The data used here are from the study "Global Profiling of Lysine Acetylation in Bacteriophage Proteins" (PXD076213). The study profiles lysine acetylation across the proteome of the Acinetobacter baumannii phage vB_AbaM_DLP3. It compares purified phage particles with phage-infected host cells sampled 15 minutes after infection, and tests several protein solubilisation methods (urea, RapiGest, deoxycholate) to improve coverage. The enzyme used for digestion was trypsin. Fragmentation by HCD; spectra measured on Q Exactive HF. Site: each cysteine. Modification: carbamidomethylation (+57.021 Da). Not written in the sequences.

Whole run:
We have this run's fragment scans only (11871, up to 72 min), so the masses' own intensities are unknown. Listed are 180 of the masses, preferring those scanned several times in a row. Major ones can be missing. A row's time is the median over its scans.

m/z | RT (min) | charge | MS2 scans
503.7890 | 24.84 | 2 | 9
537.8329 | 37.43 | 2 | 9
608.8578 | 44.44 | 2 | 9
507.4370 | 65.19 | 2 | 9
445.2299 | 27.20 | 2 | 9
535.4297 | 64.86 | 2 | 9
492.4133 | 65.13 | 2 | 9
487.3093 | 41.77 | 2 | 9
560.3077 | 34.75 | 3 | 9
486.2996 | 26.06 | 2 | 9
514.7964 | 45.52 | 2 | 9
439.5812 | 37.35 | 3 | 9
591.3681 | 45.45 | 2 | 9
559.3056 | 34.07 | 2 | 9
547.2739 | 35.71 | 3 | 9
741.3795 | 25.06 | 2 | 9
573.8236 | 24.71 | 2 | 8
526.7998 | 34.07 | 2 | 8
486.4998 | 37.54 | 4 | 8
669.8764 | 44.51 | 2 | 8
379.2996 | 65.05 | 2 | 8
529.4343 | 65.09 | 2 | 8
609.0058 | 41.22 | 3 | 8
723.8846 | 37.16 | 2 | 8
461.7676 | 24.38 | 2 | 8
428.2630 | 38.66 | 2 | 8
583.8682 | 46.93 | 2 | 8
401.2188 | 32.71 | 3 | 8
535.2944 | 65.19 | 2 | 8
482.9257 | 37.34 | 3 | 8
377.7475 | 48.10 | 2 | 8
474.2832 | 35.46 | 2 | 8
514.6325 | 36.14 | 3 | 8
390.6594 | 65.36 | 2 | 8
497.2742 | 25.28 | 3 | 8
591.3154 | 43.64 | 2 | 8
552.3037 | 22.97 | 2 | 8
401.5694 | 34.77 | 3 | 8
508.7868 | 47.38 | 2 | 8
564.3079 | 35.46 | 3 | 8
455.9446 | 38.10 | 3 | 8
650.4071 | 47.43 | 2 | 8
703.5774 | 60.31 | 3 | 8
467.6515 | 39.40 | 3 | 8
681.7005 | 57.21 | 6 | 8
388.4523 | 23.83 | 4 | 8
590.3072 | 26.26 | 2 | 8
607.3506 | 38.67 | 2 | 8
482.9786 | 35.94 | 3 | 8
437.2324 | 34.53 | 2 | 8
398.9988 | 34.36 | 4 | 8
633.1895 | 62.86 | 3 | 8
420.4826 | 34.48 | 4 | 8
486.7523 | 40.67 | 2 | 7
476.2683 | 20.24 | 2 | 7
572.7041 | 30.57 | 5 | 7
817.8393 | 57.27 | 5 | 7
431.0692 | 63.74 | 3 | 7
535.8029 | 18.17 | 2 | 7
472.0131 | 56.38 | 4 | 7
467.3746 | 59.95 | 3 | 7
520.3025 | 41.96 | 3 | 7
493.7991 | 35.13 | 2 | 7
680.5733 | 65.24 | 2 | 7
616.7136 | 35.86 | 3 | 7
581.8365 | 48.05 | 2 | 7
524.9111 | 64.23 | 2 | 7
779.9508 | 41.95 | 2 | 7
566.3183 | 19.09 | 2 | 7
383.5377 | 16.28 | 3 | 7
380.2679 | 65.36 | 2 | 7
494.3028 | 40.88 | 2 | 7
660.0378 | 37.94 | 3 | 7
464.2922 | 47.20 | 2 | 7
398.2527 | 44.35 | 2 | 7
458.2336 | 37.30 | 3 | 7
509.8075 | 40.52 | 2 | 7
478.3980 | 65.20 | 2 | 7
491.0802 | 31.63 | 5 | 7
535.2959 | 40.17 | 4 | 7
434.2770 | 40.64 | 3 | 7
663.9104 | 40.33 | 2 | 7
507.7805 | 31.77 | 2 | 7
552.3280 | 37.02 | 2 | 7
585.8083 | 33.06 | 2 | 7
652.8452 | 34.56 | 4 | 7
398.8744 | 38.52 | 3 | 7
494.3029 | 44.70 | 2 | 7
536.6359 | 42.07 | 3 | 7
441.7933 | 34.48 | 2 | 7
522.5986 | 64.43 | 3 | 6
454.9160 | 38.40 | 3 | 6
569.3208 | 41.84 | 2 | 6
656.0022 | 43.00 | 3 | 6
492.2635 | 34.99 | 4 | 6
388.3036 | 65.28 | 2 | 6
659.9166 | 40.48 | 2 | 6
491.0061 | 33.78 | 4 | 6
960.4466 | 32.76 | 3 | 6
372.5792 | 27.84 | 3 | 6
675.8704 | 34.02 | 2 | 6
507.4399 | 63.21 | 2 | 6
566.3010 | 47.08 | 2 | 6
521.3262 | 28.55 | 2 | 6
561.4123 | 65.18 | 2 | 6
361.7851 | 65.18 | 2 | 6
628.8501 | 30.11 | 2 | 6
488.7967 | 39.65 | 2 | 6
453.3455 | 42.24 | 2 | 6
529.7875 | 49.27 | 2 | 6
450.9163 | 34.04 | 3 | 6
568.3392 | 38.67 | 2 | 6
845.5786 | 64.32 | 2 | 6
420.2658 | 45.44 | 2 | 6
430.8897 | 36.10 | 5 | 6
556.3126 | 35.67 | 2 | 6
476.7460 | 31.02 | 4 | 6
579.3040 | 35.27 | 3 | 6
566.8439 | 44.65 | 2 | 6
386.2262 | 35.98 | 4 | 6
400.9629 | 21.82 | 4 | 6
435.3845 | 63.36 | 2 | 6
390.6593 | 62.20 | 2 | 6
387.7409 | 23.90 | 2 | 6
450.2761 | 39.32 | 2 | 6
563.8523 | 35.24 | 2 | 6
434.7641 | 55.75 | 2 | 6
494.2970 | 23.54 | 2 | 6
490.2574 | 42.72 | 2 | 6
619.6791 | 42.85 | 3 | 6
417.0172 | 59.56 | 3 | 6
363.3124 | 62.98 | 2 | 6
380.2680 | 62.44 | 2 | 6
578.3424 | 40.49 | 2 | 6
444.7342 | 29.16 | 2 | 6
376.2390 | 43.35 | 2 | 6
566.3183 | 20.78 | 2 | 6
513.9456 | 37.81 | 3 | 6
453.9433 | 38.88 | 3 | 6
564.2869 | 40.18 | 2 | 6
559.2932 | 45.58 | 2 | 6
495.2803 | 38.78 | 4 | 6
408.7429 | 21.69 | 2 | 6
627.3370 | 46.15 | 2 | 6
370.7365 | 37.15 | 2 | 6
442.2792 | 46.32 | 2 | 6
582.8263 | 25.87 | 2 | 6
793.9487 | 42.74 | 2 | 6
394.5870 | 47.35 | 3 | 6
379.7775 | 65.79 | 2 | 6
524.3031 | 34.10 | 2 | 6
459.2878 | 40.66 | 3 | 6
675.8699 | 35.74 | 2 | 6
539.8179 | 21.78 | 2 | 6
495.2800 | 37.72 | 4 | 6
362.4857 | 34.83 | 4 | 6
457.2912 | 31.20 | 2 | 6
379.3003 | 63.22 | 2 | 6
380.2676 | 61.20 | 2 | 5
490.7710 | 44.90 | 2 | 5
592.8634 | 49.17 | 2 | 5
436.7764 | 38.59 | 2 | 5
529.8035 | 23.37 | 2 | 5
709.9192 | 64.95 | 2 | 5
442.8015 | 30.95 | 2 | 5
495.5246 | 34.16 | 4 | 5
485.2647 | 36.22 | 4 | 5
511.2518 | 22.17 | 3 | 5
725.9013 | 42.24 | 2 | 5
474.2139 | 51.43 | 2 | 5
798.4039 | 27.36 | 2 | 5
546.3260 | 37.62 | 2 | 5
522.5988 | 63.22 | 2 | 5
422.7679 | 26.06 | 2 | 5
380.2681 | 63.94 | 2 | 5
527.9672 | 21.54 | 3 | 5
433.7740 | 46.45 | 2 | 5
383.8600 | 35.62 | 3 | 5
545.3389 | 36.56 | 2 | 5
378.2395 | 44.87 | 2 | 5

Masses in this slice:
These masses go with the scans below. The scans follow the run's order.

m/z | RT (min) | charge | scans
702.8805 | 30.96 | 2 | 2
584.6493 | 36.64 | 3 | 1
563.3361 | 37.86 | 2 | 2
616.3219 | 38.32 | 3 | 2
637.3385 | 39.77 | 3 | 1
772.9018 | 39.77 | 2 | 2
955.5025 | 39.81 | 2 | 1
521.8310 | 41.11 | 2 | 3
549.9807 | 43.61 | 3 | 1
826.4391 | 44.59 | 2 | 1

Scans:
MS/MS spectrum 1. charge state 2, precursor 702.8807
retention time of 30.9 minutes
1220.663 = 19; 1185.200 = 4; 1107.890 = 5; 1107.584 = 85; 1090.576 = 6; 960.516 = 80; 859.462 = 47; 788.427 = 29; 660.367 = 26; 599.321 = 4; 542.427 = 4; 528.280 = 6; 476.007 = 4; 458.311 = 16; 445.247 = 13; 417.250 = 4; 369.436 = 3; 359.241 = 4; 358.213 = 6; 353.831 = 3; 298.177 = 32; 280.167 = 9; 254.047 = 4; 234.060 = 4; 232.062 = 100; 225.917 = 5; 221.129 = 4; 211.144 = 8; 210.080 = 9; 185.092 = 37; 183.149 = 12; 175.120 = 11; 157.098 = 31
First choice: SPIFTAQSDVALR (firm)
Ions assigned: 157.10 a2, 175.12 y1, 183.15 int(PI-CO), 185.09 b2, 211.14 int(PI), 280.17 b3-H2O, 298.18 b3, 358.21 int(PIF), 359.24 y3, 417.25 a4, 445.25 b4, 458.31 y4, 528.28 b5-H2O, 599.32 b6-H2O, 660.37 y6, 788.43 y7, 859.46 y8, 960.52 y9, 1107.58 y10, 1220.66 y11

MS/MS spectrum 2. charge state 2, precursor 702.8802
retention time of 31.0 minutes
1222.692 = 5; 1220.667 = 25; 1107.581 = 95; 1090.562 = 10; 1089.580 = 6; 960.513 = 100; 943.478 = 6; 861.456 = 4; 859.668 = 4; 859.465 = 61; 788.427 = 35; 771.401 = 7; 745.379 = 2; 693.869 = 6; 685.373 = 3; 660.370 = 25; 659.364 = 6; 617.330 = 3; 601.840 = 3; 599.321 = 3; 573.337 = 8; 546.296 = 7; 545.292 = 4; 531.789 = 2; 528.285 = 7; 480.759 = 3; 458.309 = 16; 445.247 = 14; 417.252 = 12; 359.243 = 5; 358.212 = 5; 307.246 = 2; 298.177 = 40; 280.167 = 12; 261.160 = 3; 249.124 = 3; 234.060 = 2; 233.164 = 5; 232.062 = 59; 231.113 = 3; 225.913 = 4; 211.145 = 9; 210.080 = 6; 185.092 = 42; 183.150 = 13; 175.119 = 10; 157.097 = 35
The same precursor as scan 1 and at about the same time. The peaks in common include that scan's y3, y4, y6, y7, y8, y9, y10 and y11.
First choice: SPIFTAQSDVALR (firm)
Ions assigned: 157.10 a2, 175.12 y1, 183.15 int(PI-CO), 185.09 b2, 211.15 int(PI), 231.11 int(FT-H2O), 233.16 int(IF-CO), 249.12 int(FT), 261.16 int(IF), 280.17 b3-H2O, 298.18 b3, 358.21 int(PIF), 359.24 y3, 417.25 a4, 445.25 b4, 458.31 y4, 480.76 y9²⁺, 528.29 b5-H2O, 545.29 y10-H2O²⁺, 546.30 b5, 573.34 y5, 599.32 b6-H2O, 617.33 b6, 659.36 y12²⁺, 660.37 y6, 693.87 p-H2O²⁺, 771.40 y7-NH3, 788.43 y7, 859.47 y8, 943.48 y9-NH3, 960.51 y9, 1089.58 y10-H2O, 1090.56 y10-NH3, 1107.58 y10, 1220.67 y11

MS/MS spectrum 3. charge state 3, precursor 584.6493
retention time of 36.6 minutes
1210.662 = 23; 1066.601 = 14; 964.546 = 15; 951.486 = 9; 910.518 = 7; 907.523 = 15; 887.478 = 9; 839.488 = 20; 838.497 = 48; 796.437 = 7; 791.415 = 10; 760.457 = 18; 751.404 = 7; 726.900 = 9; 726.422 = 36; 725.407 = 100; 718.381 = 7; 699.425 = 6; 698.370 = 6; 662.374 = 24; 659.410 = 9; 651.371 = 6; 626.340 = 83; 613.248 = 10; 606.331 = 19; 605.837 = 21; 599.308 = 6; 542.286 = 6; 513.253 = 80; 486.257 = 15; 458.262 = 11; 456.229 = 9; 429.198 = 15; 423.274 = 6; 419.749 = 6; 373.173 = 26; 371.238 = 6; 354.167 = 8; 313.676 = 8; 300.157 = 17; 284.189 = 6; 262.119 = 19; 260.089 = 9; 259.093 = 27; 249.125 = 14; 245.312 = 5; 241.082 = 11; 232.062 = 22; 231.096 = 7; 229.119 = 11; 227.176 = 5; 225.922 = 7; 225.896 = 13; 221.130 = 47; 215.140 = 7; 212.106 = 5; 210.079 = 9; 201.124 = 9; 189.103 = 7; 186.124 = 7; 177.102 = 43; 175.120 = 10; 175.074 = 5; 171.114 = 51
First choice: AVEELGSDLIVIGSHGR (firm)
Ions assigned: 171.11 b2, 175.12 y1, 201.12 int(VE-CO), 227.18 int(LI), 229.12 int(VE), 231.10 int(EE-CO), 241.08 int(EE-H2O), 259.09 int(EE), 260.09 int(GSD), 300.16 b3, 313.68 y6²⁺, 373.17 int(LGSD), 419.75 y8²⁺, 429.20 b4, 456.23 y4, 513.25 y5, 542.29 b5, 599.31 b6, 605.84 y12²⁺, 626.34 y6, 662.37 y13²⁺, 718.38 y14-NH3²⁺, 725.41 y7, 726.90 y14²⁺, 791.42 y15²⁺, 838.50 y8, 1066.60 y10, 1210.66 y12

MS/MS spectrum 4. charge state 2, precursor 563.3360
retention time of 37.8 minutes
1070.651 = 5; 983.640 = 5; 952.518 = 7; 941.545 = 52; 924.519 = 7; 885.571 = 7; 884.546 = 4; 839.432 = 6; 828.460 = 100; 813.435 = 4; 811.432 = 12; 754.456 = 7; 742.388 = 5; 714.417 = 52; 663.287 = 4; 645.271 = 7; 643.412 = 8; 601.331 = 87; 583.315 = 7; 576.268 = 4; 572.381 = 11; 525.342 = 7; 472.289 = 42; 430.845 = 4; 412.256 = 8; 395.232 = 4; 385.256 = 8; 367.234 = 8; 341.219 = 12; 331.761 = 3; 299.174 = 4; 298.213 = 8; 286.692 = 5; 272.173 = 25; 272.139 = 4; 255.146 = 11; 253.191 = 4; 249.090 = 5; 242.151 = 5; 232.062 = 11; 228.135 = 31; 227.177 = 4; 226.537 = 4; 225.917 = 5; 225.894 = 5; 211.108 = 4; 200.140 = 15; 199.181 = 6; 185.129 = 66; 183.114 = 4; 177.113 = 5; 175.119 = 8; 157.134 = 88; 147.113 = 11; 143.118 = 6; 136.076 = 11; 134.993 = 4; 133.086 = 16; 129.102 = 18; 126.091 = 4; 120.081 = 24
First choice: ALLNIESLPR (firm)
Ions assigned: 157.13 a2, 175.12 y1, 185.13 b2, 199.18 int(LL-CO), 200.14 int(LN-CO), 227.18 int(LL), 228.14 int(LN), 255.15 y2-NH3, 272.17 y2, 298.21 b3, 341.22 int(LLN), 385.26 y3, 395.23 b4-NH3, 412.26 b4, 472.29 y4, 525.34 b5, 601.33 y5, 714.42 y6, 811.43 y7-NH3, 828.46 y7, 924.52 y8-NH3, 941.55 y8

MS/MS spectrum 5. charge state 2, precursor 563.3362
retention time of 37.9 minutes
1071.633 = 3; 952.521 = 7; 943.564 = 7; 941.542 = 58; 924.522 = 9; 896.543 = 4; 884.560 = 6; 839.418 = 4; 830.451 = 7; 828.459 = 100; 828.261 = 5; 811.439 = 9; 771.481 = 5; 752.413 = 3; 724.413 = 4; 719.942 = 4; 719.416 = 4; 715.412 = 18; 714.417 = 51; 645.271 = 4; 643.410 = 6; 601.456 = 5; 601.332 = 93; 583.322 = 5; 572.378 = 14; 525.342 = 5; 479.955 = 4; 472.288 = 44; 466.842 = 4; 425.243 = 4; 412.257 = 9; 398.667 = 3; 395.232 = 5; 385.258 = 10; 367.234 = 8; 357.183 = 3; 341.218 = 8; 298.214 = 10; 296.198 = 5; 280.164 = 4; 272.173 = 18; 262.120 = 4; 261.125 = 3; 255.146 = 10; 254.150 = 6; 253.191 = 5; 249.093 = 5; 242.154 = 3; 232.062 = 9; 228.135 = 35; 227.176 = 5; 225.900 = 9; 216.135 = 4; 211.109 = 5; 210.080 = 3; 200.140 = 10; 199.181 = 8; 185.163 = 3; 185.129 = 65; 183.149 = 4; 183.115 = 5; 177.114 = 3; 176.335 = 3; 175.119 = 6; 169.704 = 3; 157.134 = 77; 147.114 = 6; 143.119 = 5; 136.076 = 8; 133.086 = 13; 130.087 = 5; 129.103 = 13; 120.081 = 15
The same precursor as scan 4 and at about the same time. The peaks in common include scan 4's y1, y2, y3, y4, y5, y6, y7 and y8.
First choice: ALLNIESLPR (firm)
Ions assigned: 157.13 a2, 175.12 y1, 185.13 b2, 199.18 int(LL-CO), 200.14 int(LN-CO), 227.18 int(LL), 228.14 int(LN), 255.15 y2-NH3, 272.17 y2, 298.21 b3, 341.22 int(LLN), 385.26 y3, 395.23 b4-NH3, 412.26 b4, 472.29 y4, 525.34 b5, 583.32 y5-H2O, 601.33 y5, 714.42 y6, 811.44 y7-NH3, 828.46 y7, 924.52 y8-NH3, 941.54 y8

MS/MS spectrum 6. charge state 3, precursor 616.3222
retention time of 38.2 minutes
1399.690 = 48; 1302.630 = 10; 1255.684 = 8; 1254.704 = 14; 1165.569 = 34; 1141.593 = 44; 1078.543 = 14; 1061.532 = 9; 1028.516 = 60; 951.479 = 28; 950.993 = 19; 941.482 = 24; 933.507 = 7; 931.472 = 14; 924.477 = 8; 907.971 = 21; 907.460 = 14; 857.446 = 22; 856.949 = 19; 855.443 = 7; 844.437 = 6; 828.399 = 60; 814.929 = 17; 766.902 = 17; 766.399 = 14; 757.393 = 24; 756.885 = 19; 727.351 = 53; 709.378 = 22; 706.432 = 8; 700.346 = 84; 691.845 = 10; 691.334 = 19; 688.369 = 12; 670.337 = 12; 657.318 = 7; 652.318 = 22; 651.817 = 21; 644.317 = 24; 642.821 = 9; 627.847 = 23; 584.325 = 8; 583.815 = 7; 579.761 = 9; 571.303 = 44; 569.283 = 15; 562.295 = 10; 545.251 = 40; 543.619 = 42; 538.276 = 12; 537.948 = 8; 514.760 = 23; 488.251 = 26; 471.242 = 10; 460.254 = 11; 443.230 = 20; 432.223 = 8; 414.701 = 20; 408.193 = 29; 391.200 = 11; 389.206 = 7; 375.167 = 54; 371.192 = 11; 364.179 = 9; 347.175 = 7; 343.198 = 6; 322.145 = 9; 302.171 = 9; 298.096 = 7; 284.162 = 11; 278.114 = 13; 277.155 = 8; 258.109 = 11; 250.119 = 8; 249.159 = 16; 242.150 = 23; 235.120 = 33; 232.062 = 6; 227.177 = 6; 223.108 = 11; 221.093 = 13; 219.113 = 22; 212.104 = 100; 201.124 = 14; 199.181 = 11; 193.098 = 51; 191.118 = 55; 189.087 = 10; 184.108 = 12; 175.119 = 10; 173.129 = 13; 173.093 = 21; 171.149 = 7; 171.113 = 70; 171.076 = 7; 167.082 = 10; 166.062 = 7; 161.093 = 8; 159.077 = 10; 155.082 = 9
First choice: FAPNYILSLTGTHQER (firm)
Ions assigned: 175.12 y1, 191.12 a2, 219.11 b2, 284.16 int(SLT-H2O), 302.17 int(SLT), 364.18 y6²⁺, 375.17 int(PNY), 391.20 int(NYI), 414.70 y7²⁺, 432.22 y3, 471.24 y8²⁺, 488.25 int(PNYI), 514.76 y9²⁺, 543.62 y14³⁺, 562.30 y10-H2O²⁺, 569.28 y4, 571.30 y10²⁺, 627.85 y11²⁺, 652.32 y5-H2O, 670.34 y5, 688.37 int(PNYILS), 709.38 y12²⁺, 727.35 y6, 757.39 y13-H2O²⁺, 766.40 y13²⁺, 766.90 y13²⁺ iso1, 814.93 y14²⁺, 828.40 y7, 941.48 y8, 1028.52 y9, 1141.59 y10

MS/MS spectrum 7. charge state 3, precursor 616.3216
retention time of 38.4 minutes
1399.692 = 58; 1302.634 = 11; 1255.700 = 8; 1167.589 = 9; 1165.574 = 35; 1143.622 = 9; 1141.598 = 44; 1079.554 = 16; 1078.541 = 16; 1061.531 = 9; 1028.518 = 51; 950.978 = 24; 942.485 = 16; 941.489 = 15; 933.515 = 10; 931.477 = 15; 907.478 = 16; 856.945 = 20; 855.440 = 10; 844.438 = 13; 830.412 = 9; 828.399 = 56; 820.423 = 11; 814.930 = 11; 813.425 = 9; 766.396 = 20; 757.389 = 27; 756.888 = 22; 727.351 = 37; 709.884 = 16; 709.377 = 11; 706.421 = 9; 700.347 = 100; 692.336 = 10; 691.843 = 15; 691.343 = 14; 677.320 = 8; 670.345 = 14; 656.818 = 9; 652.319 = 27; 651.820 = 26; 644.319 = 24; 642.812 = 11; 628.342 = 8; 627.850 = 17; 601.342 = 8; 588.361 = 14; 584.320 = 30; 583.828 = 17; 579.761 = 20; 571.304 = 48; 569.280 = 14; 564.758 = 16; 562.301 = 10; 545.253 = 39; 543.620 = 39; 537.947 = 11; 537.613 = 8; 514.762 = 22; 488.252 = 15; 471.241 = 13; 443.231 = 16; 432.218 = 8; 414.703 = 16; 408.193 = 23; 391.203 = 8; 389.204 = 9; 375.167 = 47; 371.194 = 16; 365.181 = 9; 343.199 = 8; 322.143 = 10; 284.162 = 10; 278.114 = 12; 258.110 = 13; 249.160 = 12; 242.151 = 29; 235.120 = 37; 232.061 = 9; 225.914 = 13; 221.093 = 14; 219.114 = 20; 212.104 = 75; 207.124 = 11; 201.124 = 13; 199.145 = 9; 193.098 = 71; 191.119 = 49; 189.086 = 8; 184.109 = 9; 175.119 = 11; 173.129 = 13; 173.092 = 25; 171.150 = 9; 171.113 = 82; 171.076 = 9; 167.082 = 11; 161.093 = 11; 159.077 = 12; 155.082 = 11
Same precursor as scan 6 and at about the same time. The peaks in common include scan 6's y9²⁺, y10, y10²⁺, y11²⁺, y12²⁺, y13²⁺, y14²⁺ and y14³⁺.
First choice: FAPNYILSLTGTHQER (firm)
Ions assigned: 175.12 y1, 191.12 a2, 219.11 b2, 375.17 int(PNY), 391.20 int(NYI), 414.70 y7²⁺, 432.22 y3, 471.24 y8²⁺, 488.25 int(PNYI), 514.76 y9²⁺, 543.62 y14³⁺, 562.30 y10-H2O²⁺, 569.28 y4, 571.30 y10²⁺, 627.85 y11²⁺, 652.32 y5-H2O, 709.38 y12²⁺, 709.88 y12²⁺ iso1, 727.35 y6, 757.39 y13-H2O²⁺, 766.40 y13²⁺, 814.93 y14²⁺, 828.40 y7, 941.49 y8, 942.49 y8 iso1, 1028.52 y9, 1141.60 y10

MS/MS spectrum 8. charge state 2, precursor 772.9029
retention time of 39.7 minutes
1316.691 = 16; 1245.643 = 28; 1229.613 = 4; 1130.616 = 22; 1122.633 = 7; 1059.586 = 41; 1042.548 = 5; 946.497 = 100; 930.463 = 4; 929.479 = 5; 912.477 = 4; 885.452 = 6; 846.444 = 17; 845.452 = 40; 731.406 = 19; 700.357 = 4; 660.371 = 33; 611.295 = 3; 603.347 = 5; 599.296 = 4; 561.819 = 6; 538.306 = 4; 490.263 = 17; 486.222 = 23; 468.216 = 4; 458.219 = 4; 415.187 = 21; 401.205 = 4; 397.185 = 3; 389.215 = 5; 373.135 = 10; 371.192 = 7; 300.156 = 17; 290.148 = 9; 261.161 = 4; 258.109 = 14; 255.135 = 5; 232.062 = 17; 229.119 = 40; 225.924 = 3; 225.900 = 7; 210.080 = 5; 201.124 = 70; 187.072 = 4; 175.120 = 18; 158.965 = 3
First choice: DIADALTNAGLTVDR (firm)
Ions assigned: 175.12 y1, 187.07 int(AD), 201.12 a2, 229.12 b2, 258.11 int(ADA), 290.15 y2, 300.16 b3, 371.19 int(IADA), 389.22 y3, 401.21 int(DALT), 415.19 b4, 468.22 b5-H2O, 486.22 b5, 490.26 y4, 603.35 y5, 660.37 y6, 700.36 b7, 731.41 y7, 845.45 y8, 929.48 y9-NH3, 946.50 y9, 1042.55 y10-NH3, 1059.59 y10, 1130.62 y11, 1245.64 y12, 1316.69 y13

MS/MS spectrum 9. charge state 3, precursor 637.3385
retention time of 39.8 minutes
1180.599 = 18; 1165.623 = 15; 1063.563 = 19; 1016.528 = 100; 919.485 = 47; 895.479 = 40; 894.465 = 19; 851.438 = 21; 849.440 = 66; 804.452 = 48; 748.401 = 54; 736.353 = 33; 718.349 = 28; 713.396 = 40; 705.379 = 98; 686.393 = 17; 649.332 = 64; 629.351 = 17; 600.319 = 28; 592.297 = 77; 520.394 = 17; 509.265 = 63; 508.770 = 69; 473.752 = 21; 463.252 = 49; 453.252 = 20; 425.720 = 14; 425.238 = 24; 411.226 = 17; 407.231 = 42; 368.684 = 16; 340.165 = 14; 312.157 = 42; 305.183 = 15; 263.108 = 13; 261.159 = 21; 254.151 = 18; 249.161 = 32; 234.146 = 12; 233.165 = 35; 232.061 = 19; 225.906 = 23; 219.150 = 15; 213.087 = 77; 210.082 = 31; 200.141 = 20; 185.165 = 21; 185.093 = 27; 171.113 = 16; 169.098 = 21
First choice: FLAQGTIYPDVIESAASK (firm)
Ions assigned: 233.17 a2, 234.15 y2, 261.16 b2, 305.18 y3, 312.16 int(PDV), 425.24 int(PDVI), 463.25 y5, 508.77 y10²⁺, 592.30 y6, 600.32 b6-H2O, 705.38 y7, 713.40 b7-H2O, 804.45 y8, 894.47 b8, 919.49 y9, 1016.53 y10

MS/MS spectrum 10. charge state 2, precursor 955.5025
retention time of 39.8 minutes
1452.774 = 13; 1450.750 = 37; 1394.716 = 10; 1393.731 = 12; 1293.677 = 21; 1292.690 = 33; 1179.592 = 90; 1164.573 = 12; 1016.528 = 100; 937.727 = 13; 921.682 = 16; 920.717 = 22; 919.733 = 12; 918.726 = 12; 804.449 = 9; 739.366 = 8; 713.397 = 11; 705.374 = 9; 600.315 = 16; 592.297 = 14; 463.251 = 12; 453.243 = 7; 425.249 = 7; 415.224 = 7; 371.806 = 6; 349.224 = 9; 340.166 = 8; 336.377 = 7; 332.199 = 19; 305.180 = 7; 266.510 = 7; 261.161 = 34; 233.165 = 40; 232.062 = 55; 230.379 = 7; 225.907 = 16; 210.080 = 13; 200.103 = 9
The same neutral mass as scan 9, at another charge and at about the same time. Shared peaks include that scan's b2, y3, y5, y6, y7, y8 and y10.
First choice: FLAQGTIYPDVIESAASK (firm)
Ions assigned: 200.10 int(AQ), 233.17 a2, 261.16 b2, 305.18 y3, 332.20 b3, 463.25 y5, 592.30 y6, 600.32 b6-H2O, 705.37 y7, 713.40 b7-H2O, 804.45 y8, 1016.53 y10, 1179.59 y11, 1292.69 y12, 1393.73 y13, 1450.75 y14

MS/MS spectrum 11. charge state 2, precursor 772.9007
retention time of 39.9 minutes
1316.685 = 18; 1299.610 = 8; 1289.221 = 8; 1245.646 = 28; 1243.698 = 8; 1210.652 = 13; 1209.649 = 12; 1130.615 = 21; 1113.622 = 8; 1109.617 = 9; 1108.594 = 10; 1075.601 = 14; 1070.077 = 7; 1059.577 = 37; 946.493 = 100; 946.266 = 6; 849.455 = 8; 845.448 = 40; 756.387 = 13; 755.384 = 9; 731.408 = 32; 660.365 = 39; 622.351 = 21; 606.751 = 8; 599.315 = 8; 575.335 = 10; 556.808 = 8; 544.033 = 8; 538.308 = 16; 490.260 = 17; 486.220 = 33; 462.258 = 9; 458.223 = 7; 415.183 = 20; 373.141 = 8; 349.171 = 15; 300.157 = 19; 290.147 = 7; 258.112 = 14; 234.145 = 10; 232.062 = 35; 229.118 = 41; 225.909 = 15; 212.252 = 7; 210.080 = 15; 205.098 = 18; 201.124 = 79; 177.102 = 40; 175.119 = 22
Same precursor as scan 8 and at about the same time. Recurring here: scan 8's y6, y7, y8, y9, y10, y11, y12 and y13.
First choice: DIADALTNAGLTVDR (firm)
Ions assigned: 175.12 y1, 201.12 a2, 229.12 b2, 290.15 y2, 300.16 b3, 415.18 b4, 458.22 a5, 486.22 b5, 490.26 y4, 556.81 y11-H2O²⁺, 599.32 b6, 660.37 y6, 731.41 y7, 845.45 y8, 946.49 y9, 1059.58 y10, 1130.62 y11, 1245.65 y12, 1316.69 y13

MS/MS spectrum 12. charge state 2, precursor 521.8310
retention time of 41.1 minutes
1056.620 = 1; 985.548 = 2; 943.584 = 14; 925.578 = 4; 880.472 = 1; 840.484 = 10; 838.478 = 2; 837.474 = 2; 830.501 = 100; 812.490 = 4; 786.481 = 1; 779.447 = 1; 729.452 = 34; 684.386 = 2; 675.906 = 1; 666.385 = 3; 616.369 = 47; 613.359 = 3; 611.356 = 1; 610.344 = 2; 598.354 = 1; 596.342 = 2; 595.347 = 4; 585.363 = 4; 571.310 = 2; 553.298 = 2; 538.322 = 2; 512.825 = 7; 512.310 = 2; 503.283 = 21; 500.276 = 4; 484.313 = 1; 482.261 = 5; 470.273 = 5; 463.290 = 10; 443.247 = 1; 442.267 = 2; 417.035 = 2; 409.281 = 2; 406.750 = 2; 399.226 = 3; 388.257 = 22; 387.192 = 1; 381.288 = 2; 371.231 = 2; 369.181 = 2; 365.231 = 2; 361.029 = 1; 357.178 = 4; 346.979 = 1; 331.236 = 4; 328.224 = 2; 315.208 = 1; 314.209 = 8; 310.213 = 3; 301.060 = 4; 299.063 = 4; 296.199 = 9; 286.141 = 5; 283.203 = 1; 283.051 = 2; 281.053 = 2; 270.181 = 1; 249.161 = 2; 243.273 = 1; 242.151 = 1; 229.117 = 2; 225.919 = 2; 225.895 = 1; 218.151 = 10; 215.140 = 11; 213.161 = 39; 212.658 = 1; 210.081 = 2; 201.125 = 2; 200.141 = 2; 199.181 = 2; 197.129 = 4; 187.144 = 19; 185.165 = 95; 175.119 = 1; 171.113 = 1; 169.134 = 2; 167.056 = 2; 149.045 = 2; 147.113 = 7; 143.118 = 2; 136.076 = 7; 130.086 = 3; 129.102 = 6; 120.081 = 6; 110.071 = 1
First choice: VLTLLDGLAK (firm)
Ions assigned: 129.10 y1-H2O, 130.09 y1-NH3, 143.12 int(GL-CO), 147.11 y1, 171.11 int(GL), 185.17 a2, 187.14 int(LT-CO), 197.13 int(LT-H2O), 200.14 y2-H2O, 201.13 y2-NH3, 213.16 b2, 215.14 int(LT), 218.15 y2, 242.15 int(GLA), 286.14 int(LDG), 296.20 b3-H2O, 310.21 int(LTL-H2O), 314.21 b3, 328.22 int(LTL), 331.24 y3, 357.18 int(DGLA), 365.23 y7²⁺, 371.23 y4-NH3, 388.26 y4, 399.23 int(LLDG), 406.75 y8-H2O²⁺, 409.28 b4-H2O, 463.29 y9-H2O²⁺, 503.28 y5, 512.83 p-H2O²⁺, 598.35 y6-H2O, 616.37 y6, 729.45 y7, 812.49 y8-H2O, 830.50 y8, 925.58 y9-H2O, 943.58 y9

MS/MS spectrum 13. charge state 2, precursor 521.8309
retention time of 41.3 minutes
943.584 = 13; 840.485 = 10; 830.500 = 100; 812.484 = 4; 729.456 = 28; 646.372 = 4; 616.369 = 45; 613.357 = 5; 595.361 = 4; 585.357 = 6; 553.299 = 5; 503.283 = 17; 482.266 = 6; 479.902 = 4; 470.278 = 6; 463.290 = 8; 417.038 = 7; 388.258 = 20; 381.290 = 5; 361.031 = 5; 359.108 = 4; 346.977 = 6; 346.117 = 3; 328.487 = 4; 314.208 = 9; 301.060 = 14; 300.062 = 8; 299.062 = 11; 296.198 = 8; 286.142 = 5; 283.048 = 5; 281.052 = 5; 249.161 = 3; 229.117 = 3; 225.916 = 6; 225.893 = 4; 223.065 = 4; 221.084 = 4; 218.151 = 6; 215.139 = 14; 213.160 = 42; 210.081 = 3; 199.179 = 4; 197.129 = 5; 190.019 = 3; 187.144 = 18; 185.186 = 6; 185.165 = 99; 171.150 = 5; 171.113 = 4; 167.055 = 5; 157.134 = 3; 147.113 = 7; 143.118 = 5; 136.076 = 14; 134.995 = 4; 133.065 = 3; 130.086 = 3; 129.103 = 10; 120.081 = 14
Same precursor as scan 12 and at about the same time. Recurring here: scan 12's y1, y2, y4, y5, y6, y7, y8 and y9.
First choice: VLTLLDGLAK (firm)
Ions assigned: 129.10 y1-H2O, 130.09 y1-NH3, 143.12 int(GL-CO), 147.11 y1, 171.11 int(GL), 185.17 a2, 187.14 int(LT-CO), 197.13 int(LT-H2O), 213.16 b2, 215.14 int(LT), 218.15 y2, 229.12 int(LD), 286.14 int(LDG), 296.20 b3-H2O, 314.21 b3, 388.26 y4, 463.29 y9-H2O²⁺, 503.28 y5, 616.37 y6, 729.46 y7, 812.48 y8-H2O, 830.50 y8, 943.58 y9

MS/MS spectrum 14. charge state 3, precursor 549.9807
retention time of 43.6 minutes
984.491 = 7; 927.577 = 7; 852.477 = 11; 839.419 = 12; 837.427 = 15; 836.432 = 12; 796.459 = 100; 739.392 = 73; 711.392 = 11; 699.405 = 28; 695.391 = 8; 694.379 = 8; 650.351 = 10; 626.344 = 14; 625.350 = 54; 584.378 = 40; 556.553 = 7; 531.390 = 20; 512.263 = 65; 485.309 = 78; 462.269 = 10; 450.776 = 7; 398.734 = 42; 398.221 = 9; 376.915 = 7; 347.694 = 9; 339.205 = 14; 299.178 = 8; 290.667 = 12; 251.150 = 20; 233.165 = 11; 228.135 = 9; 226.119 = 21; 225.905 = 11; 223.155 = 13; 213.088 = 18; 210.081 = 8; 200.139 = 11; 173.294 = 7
First choice: HIFNINIPDVPQLK (firm)
Ions assigned: 200.14 int(NI-CO), 213.09 int(PD), 223.16 a2, 226.12 int(PQ), 228.14 int(NI), 251.15 b2, 339.21 int(PQL), 398.22 b3, 398.73 y7²⁺, 485.31 y4, 512.26 b4, 584.38 y5, 625.35 b5, 650.35 int(PDVPQL), 699.41 y6, 711.39 a6, 739.39 b6, 796.46 y7, 852.48 b7

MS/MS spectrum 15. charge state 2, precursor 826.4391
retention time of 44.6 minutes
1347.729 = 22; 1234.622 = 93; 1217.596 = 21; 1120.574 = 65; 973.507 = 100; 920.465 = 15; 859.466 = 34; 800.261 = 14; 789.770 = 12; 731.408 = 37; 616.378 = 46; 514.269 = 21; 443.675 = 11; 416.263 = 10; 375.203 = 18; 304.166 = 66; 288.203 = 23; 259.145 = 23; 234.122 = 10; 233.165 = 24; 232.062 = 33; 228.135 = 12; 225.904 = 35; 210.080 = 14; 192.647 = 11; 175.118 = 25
First choice: GVFLNFNQDSLQLR with an M+1 precursor (firm)
Ions assigned: 175.12 y1, 228.14 int(LN), 288.20 y2, 304.17 b3, 375.20 int(FLN), 416.26 y3, 514.27 b5-NH3, 616.38 y5, 731.41 y6, 859.47 y7, 920.47 b8, 973.51 y8, 1120.57 y9, 1217.60 b11-H2O, 1234.62 y10

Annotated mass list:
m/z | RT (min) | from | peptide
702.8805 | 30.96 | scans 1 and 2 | SPIFTAQSDVALR
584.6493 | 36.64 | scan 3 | AVEELGSDLIVIGSHGR
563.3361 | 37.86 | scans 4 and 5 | ALLNIESLPR
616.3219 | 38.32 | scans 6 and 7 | FAPNYILSLTGTHQER
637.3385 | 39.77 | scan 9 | FLAQGTIYPDVIESAASK
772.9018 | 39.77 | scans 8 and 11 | DIADALTNAGLTVDR
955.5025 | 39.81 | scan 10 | FLAQGTIYPDVIESAASK
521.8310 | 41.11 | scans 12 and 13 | VLTLLDGLAK
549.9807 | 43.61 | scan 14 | HIFNINIPDVPQLK
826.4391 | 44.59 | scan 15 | GVFLNFNQDSLQLR with an M+1 precursor